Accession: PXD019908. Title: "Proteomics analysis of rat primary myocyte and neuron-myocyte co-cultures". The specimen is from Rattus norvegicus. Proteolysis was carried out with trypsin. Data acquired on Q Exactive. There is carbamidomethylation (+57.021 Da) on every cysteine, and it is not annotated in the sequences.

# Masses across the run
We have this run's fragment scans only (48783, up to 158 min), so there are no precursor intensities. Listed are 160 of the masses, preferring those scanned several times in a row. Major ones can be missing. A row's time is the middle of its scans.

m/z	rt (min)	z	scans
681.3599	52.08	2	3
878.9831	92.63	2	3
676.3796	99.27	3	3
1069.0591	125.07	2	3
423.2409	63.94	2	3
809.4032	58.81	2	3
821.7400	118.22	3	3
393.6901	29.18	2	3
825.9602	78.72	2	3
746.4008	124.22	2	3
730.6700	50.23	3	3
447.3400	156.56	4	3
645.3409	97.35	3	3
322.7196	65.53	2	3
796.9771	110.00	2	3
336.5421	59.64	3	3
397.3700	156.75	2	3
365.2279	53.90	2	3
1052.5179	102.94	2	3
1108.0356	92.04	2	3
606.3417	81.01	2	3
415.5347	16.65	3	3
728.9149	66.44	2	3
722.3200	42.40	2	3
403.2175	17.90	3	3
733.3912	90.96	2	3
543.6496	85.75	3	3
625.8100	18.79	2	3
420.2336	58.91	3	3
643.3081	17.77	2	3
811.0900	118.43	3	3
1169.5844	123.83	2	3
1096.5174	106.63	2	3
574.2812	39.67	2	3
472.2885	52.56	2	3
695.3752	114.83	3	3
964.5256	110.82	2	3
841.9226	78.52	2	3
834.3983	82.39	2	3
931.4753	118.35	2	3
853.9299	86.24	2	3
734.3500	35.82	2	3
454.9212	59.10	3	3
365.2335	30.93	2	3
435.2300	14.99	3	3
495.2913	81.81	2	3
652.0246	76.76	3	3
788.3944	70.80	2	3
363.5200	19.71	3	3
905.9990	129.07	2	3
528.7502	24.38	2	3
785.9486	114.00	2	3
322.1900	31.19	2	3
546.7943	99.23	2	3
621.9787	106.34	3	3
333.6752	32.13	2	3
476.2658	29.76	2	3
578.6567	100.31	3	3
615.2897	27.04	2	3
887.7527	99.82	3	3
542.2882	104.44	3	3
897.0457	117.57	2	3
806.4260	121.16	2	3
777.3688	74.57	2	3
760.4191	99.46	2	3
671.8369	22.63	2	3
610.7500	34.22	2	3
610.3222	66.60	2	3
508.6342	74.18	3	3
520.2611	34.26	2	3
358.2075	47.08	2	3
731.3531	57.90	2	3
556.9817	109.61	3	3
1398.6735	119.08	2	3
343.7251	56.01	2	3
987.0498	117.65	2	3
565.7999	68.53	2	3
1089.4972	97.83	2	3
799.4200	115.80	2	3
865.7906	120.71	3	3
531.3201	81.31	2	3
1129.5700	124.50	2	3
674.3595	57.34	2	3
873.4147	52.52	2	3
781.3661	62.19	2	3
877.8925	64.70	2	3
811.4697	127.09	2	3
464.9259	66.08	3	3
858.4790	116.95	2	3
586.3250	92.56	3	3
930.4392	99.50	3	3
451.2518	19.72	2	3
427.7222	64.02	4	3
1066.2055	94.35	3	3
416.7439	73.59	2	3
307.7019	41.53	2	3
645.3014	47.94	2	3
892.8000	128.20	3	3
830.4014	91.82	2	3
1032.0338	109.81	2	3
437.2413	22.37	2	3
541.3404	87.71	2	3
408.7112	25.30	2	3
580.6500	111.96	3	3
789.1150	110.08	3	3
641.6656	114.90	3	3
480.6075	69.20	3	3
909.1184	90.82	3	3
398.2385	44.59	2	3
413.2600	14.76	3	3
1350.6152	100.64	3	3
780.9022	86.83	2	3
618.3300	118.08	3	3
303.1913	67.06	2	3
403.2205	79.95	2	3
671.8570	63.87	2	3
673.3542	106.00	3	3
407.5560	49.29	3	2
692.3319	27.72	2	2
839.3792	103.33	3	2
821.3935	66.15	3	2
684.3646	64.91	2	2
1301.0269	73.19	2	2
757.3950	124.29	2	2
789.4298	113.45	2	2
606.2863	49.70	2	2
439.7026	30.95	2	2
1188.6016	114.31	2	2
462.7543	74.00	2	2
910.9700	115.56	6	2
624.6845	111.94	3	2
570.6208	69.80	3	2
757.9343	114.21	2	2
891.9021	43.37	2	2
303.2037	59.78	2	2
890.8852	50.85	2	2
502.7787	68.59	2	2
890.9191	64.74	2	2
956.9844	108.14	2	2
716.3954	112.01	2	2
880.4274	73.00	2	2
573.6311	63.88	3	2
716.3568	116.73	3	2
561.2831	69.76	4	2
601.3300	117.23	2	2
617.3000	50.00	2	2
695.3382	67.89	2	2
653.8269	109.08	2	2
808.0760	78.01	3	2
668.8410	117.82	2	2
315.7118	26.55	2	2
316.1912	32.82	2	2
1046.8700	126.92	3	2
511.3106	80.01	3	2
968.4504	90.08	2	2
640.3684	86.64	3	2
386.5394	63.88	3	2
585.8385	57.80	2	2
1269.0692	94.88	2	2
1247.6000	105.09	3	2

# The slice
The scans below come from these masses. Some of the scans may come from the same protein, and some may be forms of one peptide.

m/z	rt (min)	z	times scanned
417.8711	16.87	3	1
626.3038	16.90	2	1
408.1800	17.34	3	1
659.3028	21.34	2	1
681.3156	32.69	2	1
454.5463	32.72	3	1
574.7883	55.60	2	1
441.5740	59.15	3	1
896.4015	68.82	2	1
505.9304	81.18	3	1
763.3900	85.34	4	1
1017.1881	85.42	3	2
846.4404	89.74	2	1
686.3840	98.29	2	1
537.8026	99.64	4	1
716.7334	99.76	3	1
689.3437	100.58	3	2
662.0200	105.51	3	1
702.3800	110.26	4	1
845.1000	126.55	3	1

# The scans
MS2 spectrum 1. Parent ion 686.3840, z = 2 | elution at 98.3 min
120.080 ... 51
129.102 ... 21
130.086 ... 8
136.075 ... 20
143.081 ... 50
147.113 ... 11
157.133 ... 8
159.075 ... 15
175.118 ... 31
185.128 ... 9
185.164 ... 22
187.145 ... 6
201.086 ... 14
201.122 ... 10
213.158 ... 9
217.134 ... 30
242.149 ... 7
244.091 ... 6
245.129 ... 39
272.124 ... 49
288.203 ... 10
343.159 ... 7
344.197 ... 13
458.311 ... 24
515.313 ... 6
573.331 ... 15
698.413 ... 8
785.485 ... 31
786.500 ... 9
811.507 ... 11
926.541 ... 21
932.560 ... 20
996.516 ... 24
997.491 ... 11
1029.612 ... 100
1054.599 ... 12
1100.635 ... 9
Marked peaks:
1029.61 → y9+
120.08 → imm(F)
143.08 → b2+
272.12 → b3+
245.13 → internal PF
785.49 → y7+
175.12 → y1+
217.13 → internal PF-CO
458.31 → y4+
185.16 → internal VI-CO
932.56 → y8+
573.33 → y5+
201.09 → internal AE
344.20 → internal PFV
288.20 → y2+
213.16 → internal VI
1100.64 → y10+
343.16 → b4+
515.31 → y9++
Proposed sequence: AAEAPFVIDAVIR (near certain)
Protein: Transmembrane protein 231 (Tmem231, Q5FVM1)

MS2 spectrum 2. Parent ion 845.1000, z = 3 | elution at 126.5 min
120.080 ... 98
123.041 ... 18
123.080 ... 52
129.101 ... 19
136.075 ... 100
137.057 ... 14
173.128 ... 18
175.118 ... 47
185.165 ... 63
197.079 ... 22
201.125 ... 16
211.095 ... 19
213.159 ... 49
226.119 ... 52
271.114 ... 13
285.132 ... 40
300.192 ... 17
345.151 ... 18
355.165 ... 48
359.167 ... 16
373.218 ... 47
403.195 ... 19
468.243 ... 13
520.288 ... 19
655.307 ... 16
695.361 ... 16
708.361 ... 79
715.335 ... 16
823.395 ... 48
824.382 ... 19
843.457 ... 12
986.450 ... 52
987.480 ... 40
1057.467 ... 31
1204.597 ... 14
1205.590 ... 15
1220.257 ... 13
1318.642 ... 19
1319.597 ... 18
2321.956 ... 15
Marked peaks:
136.08 → imm(Y)
120.08 → imm(F)
708.36 → y6+
185.17 → a2+
226.12 → internal PQ
986.45 → y8+
213.16 → b2+
823.40 → y7+
175.12 → y1+
373.22 → y3+
520.29 → y4+
403.20 → y7-H2O++
300.19 → b3+
468.24 → internal PQEL
Proposed sequence: LVSIGYPQELLNFAYDSTFPTR at M+2 (toss-up) or LVSIGYPQELLN[+0.9840]FAYDSTFPTR at M+1 (long shot)
Either deamidation, or the instrument picked a heavier isotope.
Protein: Cytosolic purine 5'-nucleotidase (Nt5c2, D3ZMY7)

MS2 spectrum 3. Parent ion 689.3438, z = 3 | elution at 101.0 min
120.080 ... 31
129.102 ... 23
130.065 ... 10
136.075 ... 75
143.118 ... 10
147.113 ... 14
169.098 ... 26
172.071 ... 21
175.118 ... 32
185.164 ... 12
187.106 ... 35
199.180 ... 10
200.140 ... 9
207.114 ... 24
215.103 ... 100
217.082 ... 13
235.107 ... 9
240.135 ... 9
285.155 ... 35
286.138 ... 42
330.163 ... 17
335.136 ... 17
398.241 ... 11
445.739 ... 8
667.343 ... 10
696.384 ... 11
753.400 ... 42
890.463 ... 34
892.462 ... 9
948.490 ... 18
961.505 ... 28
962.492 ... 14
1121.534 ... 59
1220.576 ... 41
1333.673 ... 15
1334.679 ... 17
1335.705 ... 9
Marked peaks:
215.10 → b2+
136.08 → imm(Y)
1121.53 → y9+
286.14 → b3+
753.40 → y6+
1220.58 → y10+
187.11 → a2+
285.16 → internal GNL
890.46 → y7+
175.12 → y1+
120.08 → imm(F)
961.51 → y8+
207.11 → internal AY-CO
172.07 → internal GN
335.14 → internal YGN
1334.68 → y11+ isotope
1333.67 → y11+
696.38 → y5+
398.24 → internal GNLL
667.34 → y11++
235.11 → internal AY
445.74 → y7++
Proposed sequence: VDAYGNLLVCAHGFNFIR (near certain)
Protein: Cytosolic purine 5'-nucleotidase (Nt5c2, D3ZMY7)

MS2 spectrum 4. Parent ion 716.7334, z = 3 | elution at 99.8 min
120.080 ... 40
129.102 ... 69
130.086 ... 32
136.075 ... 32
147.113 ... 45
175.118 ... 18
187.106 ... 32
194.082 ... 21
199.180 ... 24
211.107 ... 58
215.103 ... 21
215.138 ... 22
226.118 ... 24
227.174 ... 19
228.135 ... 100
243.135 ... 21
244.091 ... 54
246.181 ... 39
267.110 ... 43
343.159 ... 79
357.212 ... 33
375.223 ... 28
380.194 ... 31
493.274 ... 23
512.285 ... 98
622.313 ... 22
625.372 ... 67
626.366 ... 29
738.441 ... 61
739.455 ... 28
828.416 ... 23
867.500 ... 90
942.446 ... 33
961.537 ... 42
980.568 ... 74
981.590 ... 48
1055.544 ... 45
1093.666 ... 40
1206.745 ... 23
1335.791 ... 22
Marked peaks:
228.14 → b2+
512.29 → y4+
867.50 → y7+
343.16 → b3+
980.57 → y8+
129.10 → y1-H2O+
625.37 → y5+
738.44 → y6+
211.11 → b2-NH3+
244.09 → internal QD
1055.54 → b9+
147.11 → y1+
267.11 → internal HE
1093.67 → y9+
246.18 → y2+
357.21 → y3-H2O+
942.45 → b8+
187.11 → internal DV-CO
130.09 → y1-NH3+
380.19 → internal LHE
375.22 → y3+
199.18 → internal LL-CO
1206.75 → y10+
493.27 → internal EILH
215.14 → internal EL-CO
1335.79 → y11+
215.10 → internal DV
243.14 → internal EL
227.17 → internal LL
Proposed sequence: VQDVENKELLLEILHEVK (near certain)
Protein: ERO1-like protein alpha (Ero1a, Q8R4A1)

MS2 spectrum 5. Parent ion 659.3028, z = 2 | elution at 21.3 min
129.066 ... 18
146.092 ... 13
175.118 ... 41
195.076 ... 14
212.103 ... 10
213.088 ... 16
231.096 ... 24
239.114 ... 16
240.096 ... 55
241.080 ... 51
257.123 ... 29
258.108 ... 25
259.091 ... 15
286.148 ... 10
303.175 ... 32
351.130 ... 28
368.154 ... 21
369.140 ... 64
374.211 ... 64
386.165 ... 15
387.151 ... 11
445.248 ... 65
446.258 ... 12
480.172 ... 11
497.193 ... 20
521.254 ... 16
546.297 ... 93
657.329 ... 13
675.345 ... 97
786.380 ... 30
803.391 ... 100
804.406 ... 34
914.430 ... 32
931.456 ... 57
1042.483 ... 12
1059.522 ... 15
Marked peaks:
803.39 → y7+
675.35 → y6+
546.30 → y5+
445.25 → y4+
369.14 → b3-H2O+
374.21 → y3+
931.46 → y8+
240.10 → internal EQ-H2O
241.08 → b2-H2O+
175.12 → y1+
303.18 → y2+
914.43 → y8-NH3+
786.38 → y7-NH3+
257.12 → internal QQ
258.11 → internal EQ
231.10 → a2+
368.15 → internal EQQ-H2O
497.19 → b4-H2O+
521.25 → y9-H2O++
386.17 → internal EQQ
1059.52 → y9+
259.09 → b2+
657.33 → y6-H2O+
1042.48 → y9-NH3+
387.15 → b3+
286.15 → y2-NH3+
Proposed sequence: EEQQQETAAQR (near certain)
Protein: ERO1-like protein alpha (Ero1a, Q8R4A1)

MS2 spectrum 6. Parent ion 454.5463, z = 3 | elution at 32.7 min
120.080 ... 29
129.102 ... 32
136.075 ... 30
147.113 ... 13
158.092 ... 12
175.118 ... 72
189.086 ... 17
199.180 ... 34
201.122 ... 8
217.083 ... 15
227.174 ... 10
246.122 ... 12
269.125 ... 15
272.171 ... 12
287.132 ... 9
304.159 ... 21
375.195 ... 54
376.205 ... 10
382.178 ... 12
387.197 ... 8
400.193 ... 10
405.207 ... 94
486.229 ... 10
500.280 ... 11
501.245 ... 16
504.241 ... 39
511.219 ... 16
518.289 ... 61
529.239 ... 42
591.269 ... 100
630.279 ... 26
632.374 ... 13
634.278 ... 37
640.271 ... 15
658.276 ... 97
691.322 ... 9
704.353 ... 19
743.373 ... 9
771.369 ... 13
Marked peaks:
591.27 → y5+
658.28 → b5+
175.12 → y1+
375.20 → y3+
529.24 → b4+
504.24 → y4+
630.28 → a5+
304.16 → y2+
704.35 → y6+
189.09 → internal SE-CO
511.22 → b4-H2O+
269.13 → b2-NH3+
640.27 → b5-H2O+
217.08 → internal SE
771.37 → b6+
382.18 → b3-H2O+
158.09 → y1-NH3+
400.19 → b3+
486.23 → y4-H2O+
287.13 → y2-NH3+
201.12 → internal LS
Proposed sequence: ERNEELSEAER (near certain)
Protein: Cytoglobin (Cygb, Q921A4)

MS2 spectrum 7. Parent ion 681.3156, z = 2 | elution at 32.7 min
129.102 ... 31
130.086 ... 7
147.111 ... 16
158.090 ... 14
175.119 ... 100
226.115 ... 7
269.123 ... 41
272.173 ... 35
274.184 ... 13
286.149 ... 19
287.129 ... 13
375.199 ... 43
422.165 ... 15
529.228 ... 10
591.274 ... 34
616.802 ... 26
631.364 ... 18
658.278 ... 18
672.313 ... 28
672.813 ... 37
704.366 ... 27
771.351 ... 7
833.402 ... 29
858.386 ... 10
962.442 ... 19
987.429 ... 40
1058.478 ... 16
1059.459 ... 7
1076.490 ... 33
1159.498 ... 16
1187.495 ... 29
Same neutral mass as scan 6, in a different charge state and at about the same time. Recurring here: scan 6's b4+, b5+, b6+, y1+, y3+, y5+ and y6+.
Marked peaks:
175.12 → y1+
375.20 → y3+
269.12 → b2-NH3+
987.43 → b8+
672.81 → precursor-NH3++
591.27 → y5+
1076.49 → y9+
833.40 → y7+
1187.50 → b10+
672.31 → precursor-H2O++
704.37 → y6+
616.80 → y10++
962.44 → y8+
286.15 → b2+
658.28 → b5+
1058.48 → b9+
158.09 → y1-NH3+
529.23 → b4+
858.39 → b7+
1059.46 → y9-NH3+
771.35 → b6+
Proposed sequence: ERNEELSEAER (near certain)
Protein: Cytoglobin (Cygb, Q921A4)

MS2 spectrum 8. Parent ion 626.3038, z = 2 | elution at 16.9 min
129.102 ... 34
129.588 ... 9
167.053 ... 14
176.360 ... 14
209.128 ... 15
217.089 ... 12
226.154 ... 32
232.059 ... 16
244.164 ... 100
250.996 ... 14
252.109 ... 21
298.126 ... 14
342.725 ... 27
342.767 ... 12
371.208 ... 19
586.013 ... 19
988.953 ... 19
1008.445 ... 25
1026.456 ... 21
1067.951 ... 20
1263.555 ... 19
Marked peaks:
244.16 → y2+
129.10 → y1-H2O+
226.15 → b2+
1008.45 → b8+
1026.46 → y8+
252.11 → internal HN
371.21 → b3-H2O+
209.13 → b2-NH3+
Proposed sequence: KPYCHAHNPK (toss-up)
Protein: Nebulin-related anchoring protein (Nrap, D4A4K6), if the peptide is right

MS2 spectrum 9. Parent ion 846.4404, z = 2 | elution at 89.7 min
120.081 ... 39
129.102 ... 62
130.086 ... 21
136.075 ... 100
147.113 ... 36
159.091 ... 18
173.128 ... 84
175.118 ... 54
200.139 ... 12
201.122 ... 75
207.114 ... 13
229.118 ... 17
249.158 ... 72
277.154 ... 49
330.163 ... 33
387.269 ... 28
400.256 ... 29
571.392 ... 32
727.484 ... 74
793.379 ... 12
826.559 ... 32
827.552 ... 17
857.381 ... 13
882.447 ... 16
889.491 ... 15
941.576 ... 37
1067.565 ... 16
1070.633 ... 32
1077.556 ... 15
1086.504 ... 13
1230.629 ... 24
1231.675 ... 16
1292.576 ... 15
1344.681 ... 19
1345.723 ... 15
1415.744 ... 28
Marked peaks:
136.08 → imm(Y)
727.48 → y7+
249.16 → a2+
175.12 → y1+
277.15 → b2+
941.58 → y9+
826.56 → y8+
1070.63 → y10+
571.39 → y5+
1415.74 → y13+
387.27 → y3+
1230.63 → y11+
1344.68 → y12+
Proposed sequence: LYANCEDVGVAILVR (near certain)
Protein: Cytoglobin (Cygb, Q921A4)

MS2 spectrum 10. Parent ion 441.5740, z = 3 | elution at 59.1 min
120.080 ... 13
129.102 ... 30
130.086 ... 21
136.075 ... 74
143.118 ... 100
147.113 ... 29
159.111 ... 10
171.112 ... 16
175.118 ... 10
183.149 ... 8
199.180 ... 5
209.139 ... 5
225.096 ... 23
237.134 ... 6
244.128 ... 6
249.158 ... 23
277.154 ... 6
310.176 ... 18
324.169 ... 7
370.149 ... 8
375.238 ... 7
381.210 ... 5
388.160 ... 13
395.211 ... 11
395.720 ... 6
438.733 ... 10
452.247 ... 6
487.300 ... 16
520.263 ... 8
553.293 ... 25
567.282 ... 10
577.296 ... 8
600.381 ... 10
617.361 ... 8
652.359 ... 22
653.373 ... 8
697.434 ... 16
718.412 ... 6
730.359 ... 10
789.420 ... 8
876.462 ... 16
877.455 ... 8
Marked peaks:
143.12 → a2+
136.08 → imm(Y)
129.10 → y1-H2O+
147.11 → y1+
553.29 → y5+
225.10 → internal SH
652.36 → y6+
130.09 → y1-NH3+
310.18 → y2+
876.46 → y8+
171.11 → b2+
388.16 → internal YSH
395.21 → y7++
438.73 → y8++
520.26 → y9++
370.15 → internal YSH-H2O
789.42 → y7+
277.15 → y5++
452.25 → y4+
237.13 → internal HV
244.13 → internal TAA
381.21 → y3+
209.14 → internal HV-CO
Proposed sequence: GLIYSHVTAAYK (near certain)
Protein: Cytoglobin (Cygb, Q921A4)

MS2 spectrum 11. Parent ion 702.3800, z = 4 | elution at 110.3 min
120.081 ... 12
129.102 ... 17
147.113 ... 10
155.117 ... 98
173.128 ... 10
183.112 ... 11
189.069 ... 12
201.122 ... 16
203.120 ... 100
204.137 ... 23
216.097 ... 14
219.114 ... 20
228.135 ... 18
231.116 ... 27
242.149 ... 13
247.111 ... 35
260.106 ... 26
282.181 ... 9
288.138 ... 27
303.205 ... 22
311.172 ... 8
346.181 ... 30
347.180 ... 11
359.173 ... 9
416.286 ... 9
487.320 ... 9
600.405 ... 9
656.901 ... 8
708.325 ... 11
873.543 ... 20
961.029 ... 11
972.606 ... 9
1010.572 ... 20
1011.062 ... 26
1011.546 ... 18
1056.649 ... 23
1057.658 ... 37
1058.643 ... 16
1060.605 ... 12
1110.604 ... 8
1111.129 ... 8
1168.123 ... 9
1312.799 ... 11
Marked peaks:
203.12 → a2+
288.14 → b3+
231.12 → b2+
260.11 → internal MGA
204.14 → y2+
303.21 → y3+
1010.57 → y19++
873.54 → y9+
129.10 → y1-H2O+
242.15 → internal GAL
961.03 → y18++
1312.80 → y13+
147.11 → y1+
416.29 → y4+
1168.12 → y22++
600.41 → y6+
487.32 → y5+
359.17 → b4+
972.61 → y10+
656.90 → y13++
1110.60 → y21++
Proposed sequence: VMGALN[+0.9840]TVVENLHDPDKVSSVLALVGK (likely) or VMGALNTVVENLHDPDKVSSVLALVGK at M+1 (long shot) or VMGALNTVVEN[+0.9840]LHDPDKVSSVLALVGK (long shot)
Protein: Cytoglobin (Cygb, Q921A4)

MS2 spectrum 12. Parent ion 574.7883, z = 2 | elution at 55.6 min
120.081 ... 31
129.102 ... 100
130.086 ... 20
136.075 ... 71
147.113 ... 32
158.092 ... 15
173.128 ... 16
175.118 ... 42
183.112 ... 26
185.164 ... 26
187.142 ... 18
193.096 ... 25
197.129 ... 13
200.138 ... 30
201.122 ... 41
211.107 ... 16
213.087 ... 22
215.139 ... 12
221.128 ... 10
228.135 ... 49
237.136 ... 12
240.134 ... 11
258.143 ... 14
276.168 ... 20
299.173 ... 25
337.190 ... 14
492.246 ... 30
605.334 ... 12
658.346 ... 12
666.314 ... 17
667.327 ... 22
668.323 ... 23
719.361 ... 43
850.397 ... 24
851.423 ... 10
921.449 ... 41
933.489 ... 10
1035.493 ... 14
Marked peaks:
228.14 → b2+
719.36 → y6+
175.12 → y1+
921.45 → y8+
492.25 → y4+
200.14 → a2+
299.17 → b3+
850.40 → y7+
276.17 → y2+
211.11 → b2-NH3+
158.09 → y1-NH3+
1035.49 → y9+
605.33 → y5+
Proposed sequence: LNAMNISETR (near certain)
Protein: Nebulin-related anchoring protein (Nrap, D4A4K6)

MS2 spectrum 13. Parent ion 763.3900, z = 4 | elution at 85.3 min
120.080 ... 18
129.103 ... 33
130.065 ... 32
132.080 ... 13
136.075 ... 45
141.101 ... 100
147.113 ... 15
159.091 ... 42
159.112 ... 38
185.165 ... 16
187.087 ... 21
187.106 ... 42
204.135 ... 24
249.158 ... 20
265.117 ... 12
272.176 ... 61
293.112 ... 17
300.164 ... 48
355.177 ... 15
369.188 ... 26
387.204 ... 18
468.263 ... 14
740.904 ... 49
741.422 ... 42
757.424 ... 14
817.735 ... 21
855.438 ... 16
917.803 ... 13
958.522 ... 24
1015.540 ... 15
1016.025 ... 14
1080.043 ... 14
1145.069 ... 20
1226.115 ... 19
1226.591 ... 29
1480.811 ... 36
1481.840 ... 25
Marked peaks:
272.18 → a2+
740.90 → y14++
136.08 → imm(Y)
159.09 → imm(W)
187.11 → y2-NH3+
1480.81 → y14+
129.10 → y1-H2O+
1226.59 → y21++
369.19 → b3-H2O+
958.52 → y17++
204.14 → y2+
1145.07 → y20++
120.08 → imm(F)
387.20 → b3+
293.11 → internal YE
147.11 → y1+
757.42 → y8+
1016.03 → y18++
468.26 → b4-H2O+
917.80 → y24+++
265.12 → internal YE-CO
Proposed sequence: IWSVIYEEN[+0.9840]CFKPQTIQRPLASGQGK (toss-up) or IWSVIYEENCFKPQTIQRPLASGQGK at M+1 (long shot)
Either deamidation, or the instrument picked a heavier isotope.
Protein: ERO1-like protein alpha (Ero1a, Q8R4A1)

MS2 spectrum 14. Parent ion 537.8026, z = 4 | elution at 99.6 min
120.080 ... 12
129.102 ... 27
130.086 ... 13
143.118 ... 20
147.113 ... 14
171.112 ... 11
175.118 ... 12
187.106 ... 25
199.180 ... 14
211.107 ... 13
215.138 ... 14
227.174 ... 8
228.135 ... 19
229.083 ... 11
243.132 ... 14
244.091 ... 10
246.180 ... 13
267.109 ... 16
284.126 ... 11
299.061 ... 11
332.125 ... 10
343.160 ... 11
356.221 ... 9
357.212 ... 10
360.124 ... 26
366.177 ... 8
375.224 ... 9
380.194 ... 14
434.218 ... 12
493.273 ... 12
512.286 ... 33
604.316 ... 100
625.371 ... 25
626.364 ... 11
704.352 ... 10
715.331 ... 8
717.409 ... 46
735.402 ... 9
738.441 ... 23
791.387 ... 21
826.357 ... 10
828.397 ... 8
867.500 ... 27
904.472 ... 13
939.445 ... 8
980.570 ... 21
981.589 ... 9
Same neutral mass as scan 4, at another charge and at about the same time. Shared peaks include scan 4's y1+, y2+, y3+, y4+, y5+, y6+, y7+ and y8+.
Marked peaks:
512.29 → y4+
129.10 → y1-H2O+
867.50 → y7+
625.37 → y5+
738.44 → y6+
980.57 → y8+
228.14 → b2+
380.19 → internal LHE
147.11 → y1+
211.11 → b2-NH3+
246.18 → y2+
130.09 → y1-NH3+
343.16 → b3+
357.21 → y3-H2O+
356.22 → internal ELL
375.22 → y3+
366.18 → internal HEV
Proposed sequence: VQDVENKELLLEILHEVK (near certain)
Protein: ERO1-like protein alpha (Ero1a, Q8R4A1)

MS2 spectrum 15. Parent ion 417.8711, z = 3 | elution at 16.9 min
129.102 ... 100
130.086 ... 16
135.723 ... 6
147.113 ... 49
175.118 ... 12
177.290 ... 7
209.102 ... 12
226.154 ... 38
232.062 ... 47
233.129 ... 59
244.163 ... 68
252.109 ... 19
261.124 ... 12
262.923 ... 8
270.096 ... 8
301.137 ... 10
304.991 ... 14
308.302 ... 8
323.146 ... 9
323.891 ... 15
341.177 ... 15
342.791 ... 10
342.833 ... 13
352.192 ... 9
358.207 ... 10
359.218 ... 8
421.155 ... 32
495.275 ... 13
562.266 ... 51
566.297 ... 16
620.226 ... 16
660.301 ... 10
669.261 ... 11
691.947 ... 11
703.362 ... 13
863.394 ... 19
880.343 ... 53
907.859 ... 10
Marked peaks:
129.10 → y1-H2O+
244.16 → y2+
562.27 → y9++
147.11 → y1+
226.15 → b2+
421.16 → internal PYC
863.39 → y7+
130.09 → y1-NH3+
566.30 → y5+
341.18 → y3-NH3+
495.28 → y4+
703.36 → y6+
358.21 → y3+
323.15 → internal AHN
Proposed sequence: KPYCHAHNPK (near certain)
Protein: Nebulin-related anchoring protein (Nrap, D4A4K6)

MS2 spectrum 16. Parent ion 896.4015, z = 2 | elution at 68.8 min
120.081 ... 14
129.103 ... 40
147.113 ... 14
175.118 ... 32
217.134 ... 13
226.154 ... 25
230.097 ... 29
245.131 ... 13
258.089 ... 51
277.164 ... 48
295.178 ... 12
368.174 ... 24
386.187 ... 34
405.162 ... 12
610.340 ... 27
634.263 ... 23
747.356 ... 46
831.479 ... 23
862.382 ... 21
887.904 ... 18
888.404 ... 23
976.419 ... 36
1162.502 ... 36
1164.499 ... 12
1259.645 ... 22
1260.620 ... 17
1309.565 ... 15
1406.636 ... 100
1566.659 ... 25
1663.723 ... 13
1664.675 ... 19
Marked peaks:
1406.64 → y11+
258.09 → internal PC
747.36 → y6+
976.42 → y8+
1162.50 → y9+
386.19 → b3+
175.12 → y1+
230.10 → internal PC-CO
1566.66 → y12+
226.15 → b2+
368.17 → b3-H2O+
888.40 → precursor-NH3++ isotope
634.26 → y5+
862.38 → y7+
887.90 → precursor-NH3++
1309.57 → y10+
120.08 → imm(F)
1663.72 → y13+
405.16 → internal CPF
Proposed sequence: KPCPFWNDINQCGR (near certain)
Protein: ERO1-like protein alpha (Ero1a, Q8R4A1)

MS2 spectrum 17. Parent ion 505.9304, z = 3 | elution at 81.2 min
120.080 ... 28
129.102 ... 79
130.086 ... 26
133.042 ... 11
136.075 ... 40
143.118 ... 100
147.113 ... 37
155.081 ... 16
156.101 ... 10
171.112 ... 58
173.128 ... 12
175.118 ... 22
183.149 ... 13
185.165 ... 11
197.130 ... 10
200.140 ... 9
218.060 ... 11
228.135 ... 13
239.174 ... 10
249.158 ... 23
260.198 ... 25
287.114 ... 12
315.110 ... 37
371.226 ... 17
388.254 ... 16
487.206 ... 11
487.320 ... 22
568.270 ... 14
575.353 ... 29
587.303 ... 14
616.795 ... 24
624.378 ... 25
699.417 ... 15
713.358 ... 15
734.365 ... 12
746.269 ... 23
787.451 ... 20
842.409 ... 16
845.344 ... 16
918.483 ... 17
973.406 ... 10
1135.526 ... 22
Marked peaks:
143.12 → a2+
129.10 → y1-H2O+
171.11 → b2+
136.08 → imm(Y)
147.11 → y1+
315.11 → internal PGC
130.09 → y1-NH3+
260.20 → y2+
624.38 → y5+
616.80 → y10++
746.27 → internal PGCMYH
487.32 → y4+
1135.53 → y9+
787.45 → y6+
918.48 → y7+
371.23 → y3-NH3+
155.08 → internal PG
388.25 → y3+
568.27 → y9++
228.14 → internal VQ
133.04 → imm(C(cam))
218.06 → internal GC
200.14 → internal VQ-CO
Proposed sequence: GLLPGCMYHVQLK (near certain)
Protein: Similar to pM5 protein; DNA segment, Chr 7, ERATO Doi 156, expressed (Predicted) (Nomo1, A6JBA9)

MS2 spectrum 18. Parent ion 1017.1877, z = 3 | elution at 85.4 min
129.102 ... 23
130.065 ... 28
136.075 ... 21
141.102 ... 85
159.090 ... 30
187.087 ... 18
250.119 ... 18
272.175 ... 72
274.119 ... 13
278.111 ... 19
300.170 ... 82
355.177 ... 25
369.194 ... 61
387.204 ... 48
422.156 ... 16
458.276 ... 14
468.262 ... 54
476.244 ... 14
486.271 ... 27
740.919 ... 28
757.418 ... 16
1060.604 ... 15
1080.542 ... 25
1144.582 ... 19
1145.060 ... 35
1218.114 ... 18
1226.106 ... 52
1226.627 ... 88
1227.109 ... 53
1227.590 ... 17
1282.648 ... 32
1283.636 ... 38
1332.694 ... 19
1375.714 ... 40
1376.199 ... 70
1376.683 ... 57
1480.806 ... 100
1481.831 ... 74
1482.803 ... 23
Marked peaks:
1480.81 → y14+
300.17 → b2+
272.18 → a2+
369.19 → b3-H2O+
468.26 → b4-H2O+
1226.11 → y21++
387.20 → b3+
1375.71 → y24++
1282.65 → y22++
159.09 → imm(W)
740.92 → y14++
486.27 → b4+
129.10 → y1-H2O+
136.08 → imm(Y)
1144.58 → y20++
422.16 → internal YEE
757.42 → y8+
476.24 → y5+
458.28 → a4+
274.12 → internal WS
Proposed sequence: IWSVIYEENCFKPQTIQRPLASGQGK (very likely)
Protein: ERO1-like protein alpha (Ero1a, Q8R4A1)

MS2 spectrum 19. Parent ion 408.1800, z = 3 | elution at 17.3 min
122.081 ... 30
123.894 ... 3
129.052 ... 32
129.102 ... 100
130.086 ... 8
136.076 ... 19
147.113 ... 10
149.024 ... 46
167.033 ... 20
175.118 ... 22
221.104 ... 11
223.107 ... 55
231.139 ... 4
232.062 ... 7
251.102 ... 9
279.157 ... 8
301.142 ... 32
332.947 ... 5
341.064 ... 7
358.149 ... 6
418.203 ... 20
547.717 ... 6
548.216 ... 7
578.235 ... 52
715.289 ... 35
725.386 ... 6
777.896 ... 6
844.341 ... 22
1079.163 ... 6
Marked peaks:
578.24 → y4+
715.29 → y5+
175.12 → y1+
844.34 → y6+
418.20 → y3+
136.08 → imm(Y)
548.22 → y8++ isotope
358.15 → y5++
547.72 → y8++
Proposed sequence: KSYEHCNER (near certain)
Protein: Nebulin-related anchoring protein (Nrap, D4A4K6)

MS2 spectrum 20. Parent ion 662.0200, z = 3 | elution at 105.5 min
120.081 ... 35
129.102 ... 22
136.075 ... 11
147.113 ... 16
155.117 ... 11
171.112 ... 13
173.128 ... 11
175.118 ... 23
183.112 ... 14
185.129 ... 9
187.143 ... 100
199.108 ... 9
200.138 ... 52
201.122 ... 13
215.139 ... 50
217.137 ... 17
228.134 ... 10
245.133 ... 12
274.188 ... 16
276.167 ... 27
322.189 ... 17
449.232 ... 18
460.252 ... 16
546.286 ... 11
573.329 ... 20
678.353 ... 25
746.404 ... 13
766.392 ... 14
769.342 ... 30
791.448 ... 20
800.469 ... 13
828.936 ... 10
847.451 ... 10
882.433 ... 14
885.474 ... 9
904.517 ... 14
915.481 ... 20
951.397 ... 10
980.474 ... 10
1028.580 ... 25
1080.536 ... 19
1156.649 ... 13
Marked peaks:
120.08 → imm(F)
769.34 → y7+
276.17 → y2+
678.35 → b6+
175.12 → y1+
791.45 → b7+
1080.54 → y10+
322.19 → b3+
904.52 → b8+
766.39 → y14-H2O++
882.43 → y8+
Proposed sequence: AHLIQDLLPTLGFSSDTR (very likely)
Protein: F-box only protein 7 (Fbxo7, Q68FS3)

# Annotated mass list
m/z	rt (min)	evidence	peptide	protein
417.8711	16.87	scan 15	KPYCHAHNPK	Nrap
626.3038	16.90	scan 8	KPYCHAHNPK (uncertain)	Nrap, if the peptide is right
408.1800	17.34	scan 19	KSYEHCNER	Nrap
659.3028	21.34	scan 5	EEQQQETAAQR	Ero1a
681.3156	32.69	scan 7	ERNEELSEAER	Cygb
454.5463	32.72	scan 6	ERNEELSEAER	Cygb
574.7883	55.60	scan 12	LNAMNISETR	Nrap
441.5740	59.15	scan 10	GLIYSHVTAAYK	Cygb
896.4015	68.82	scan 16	KPCPFWNDINQCGR	Ero1a
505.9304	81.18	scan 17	GLLPGCMYHVQLK	Nomo1
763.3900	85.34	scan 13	IWSVIYEEN[+0.9840]CFKPQTIQRPLASGQGK (uncertain)	Ero1a
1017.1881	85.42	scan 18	IWSVIYEENCFKPQTIQRPLASGQGK	Ero1a
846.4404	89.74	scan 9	LYANCEDVGVAILVR	Cygb
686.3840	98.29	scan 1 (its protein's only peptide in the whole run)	AAEAPFVIDAVIR	Tmem231 (rests on one peptide)
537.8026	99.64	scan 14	VQDVENKELLLEILHEVK	Ero1a
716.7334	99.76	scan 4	VQDVENKELLLEILHEVK	Ero1a
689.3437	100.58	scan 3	VDAYGNLLVCAHGFNFIR	Nt5c2
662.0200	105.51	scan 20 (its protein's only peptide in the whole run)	AHLIQDLLPTLGFSSDTR	Fbxo7 (rests on one peptide)
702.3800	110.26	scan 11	VMGALN[+0.9840]TVVENLHDPDKVSSVLALVGK (modification uncertain)	Cygb
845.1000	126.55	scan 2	LVSIGYPQELLNFAYDSTFPTR at M+2 (uncertain)	Nt5c2

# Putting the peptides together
- Scans 2 and 3: 2 peptides of Cytosolic purine 5'-nucleotidase (Nt5c2, D3ZMY7). These scans cover residues 77-98 and 112-129 of its 560 residues.
- Scans 4, 5, 13, 14, 16 and 18: 4 peptides of ERO1-like protein alpha (Ero1a, Q8R4A1). These scans cover residues 24-34, 83-96, 198-223 and 331-348 of its 464 residues.
- Scans 6, 7, 9, 10 and 11: 4 peptides of Cytoglobin (Cygb, Q921A4). These scans cover residues 14-24, 34-48, 85-111 and 156-167 of its 190 residues.
- Scans 12, 15 and 19: 3 peptides of Nebulin-related anchoring protein (Nrap, D4A4K6). These scans cover residues 51-60, 1017-1026 and 1468-1476 of its 1728 residues. Scan 8 may belong here too.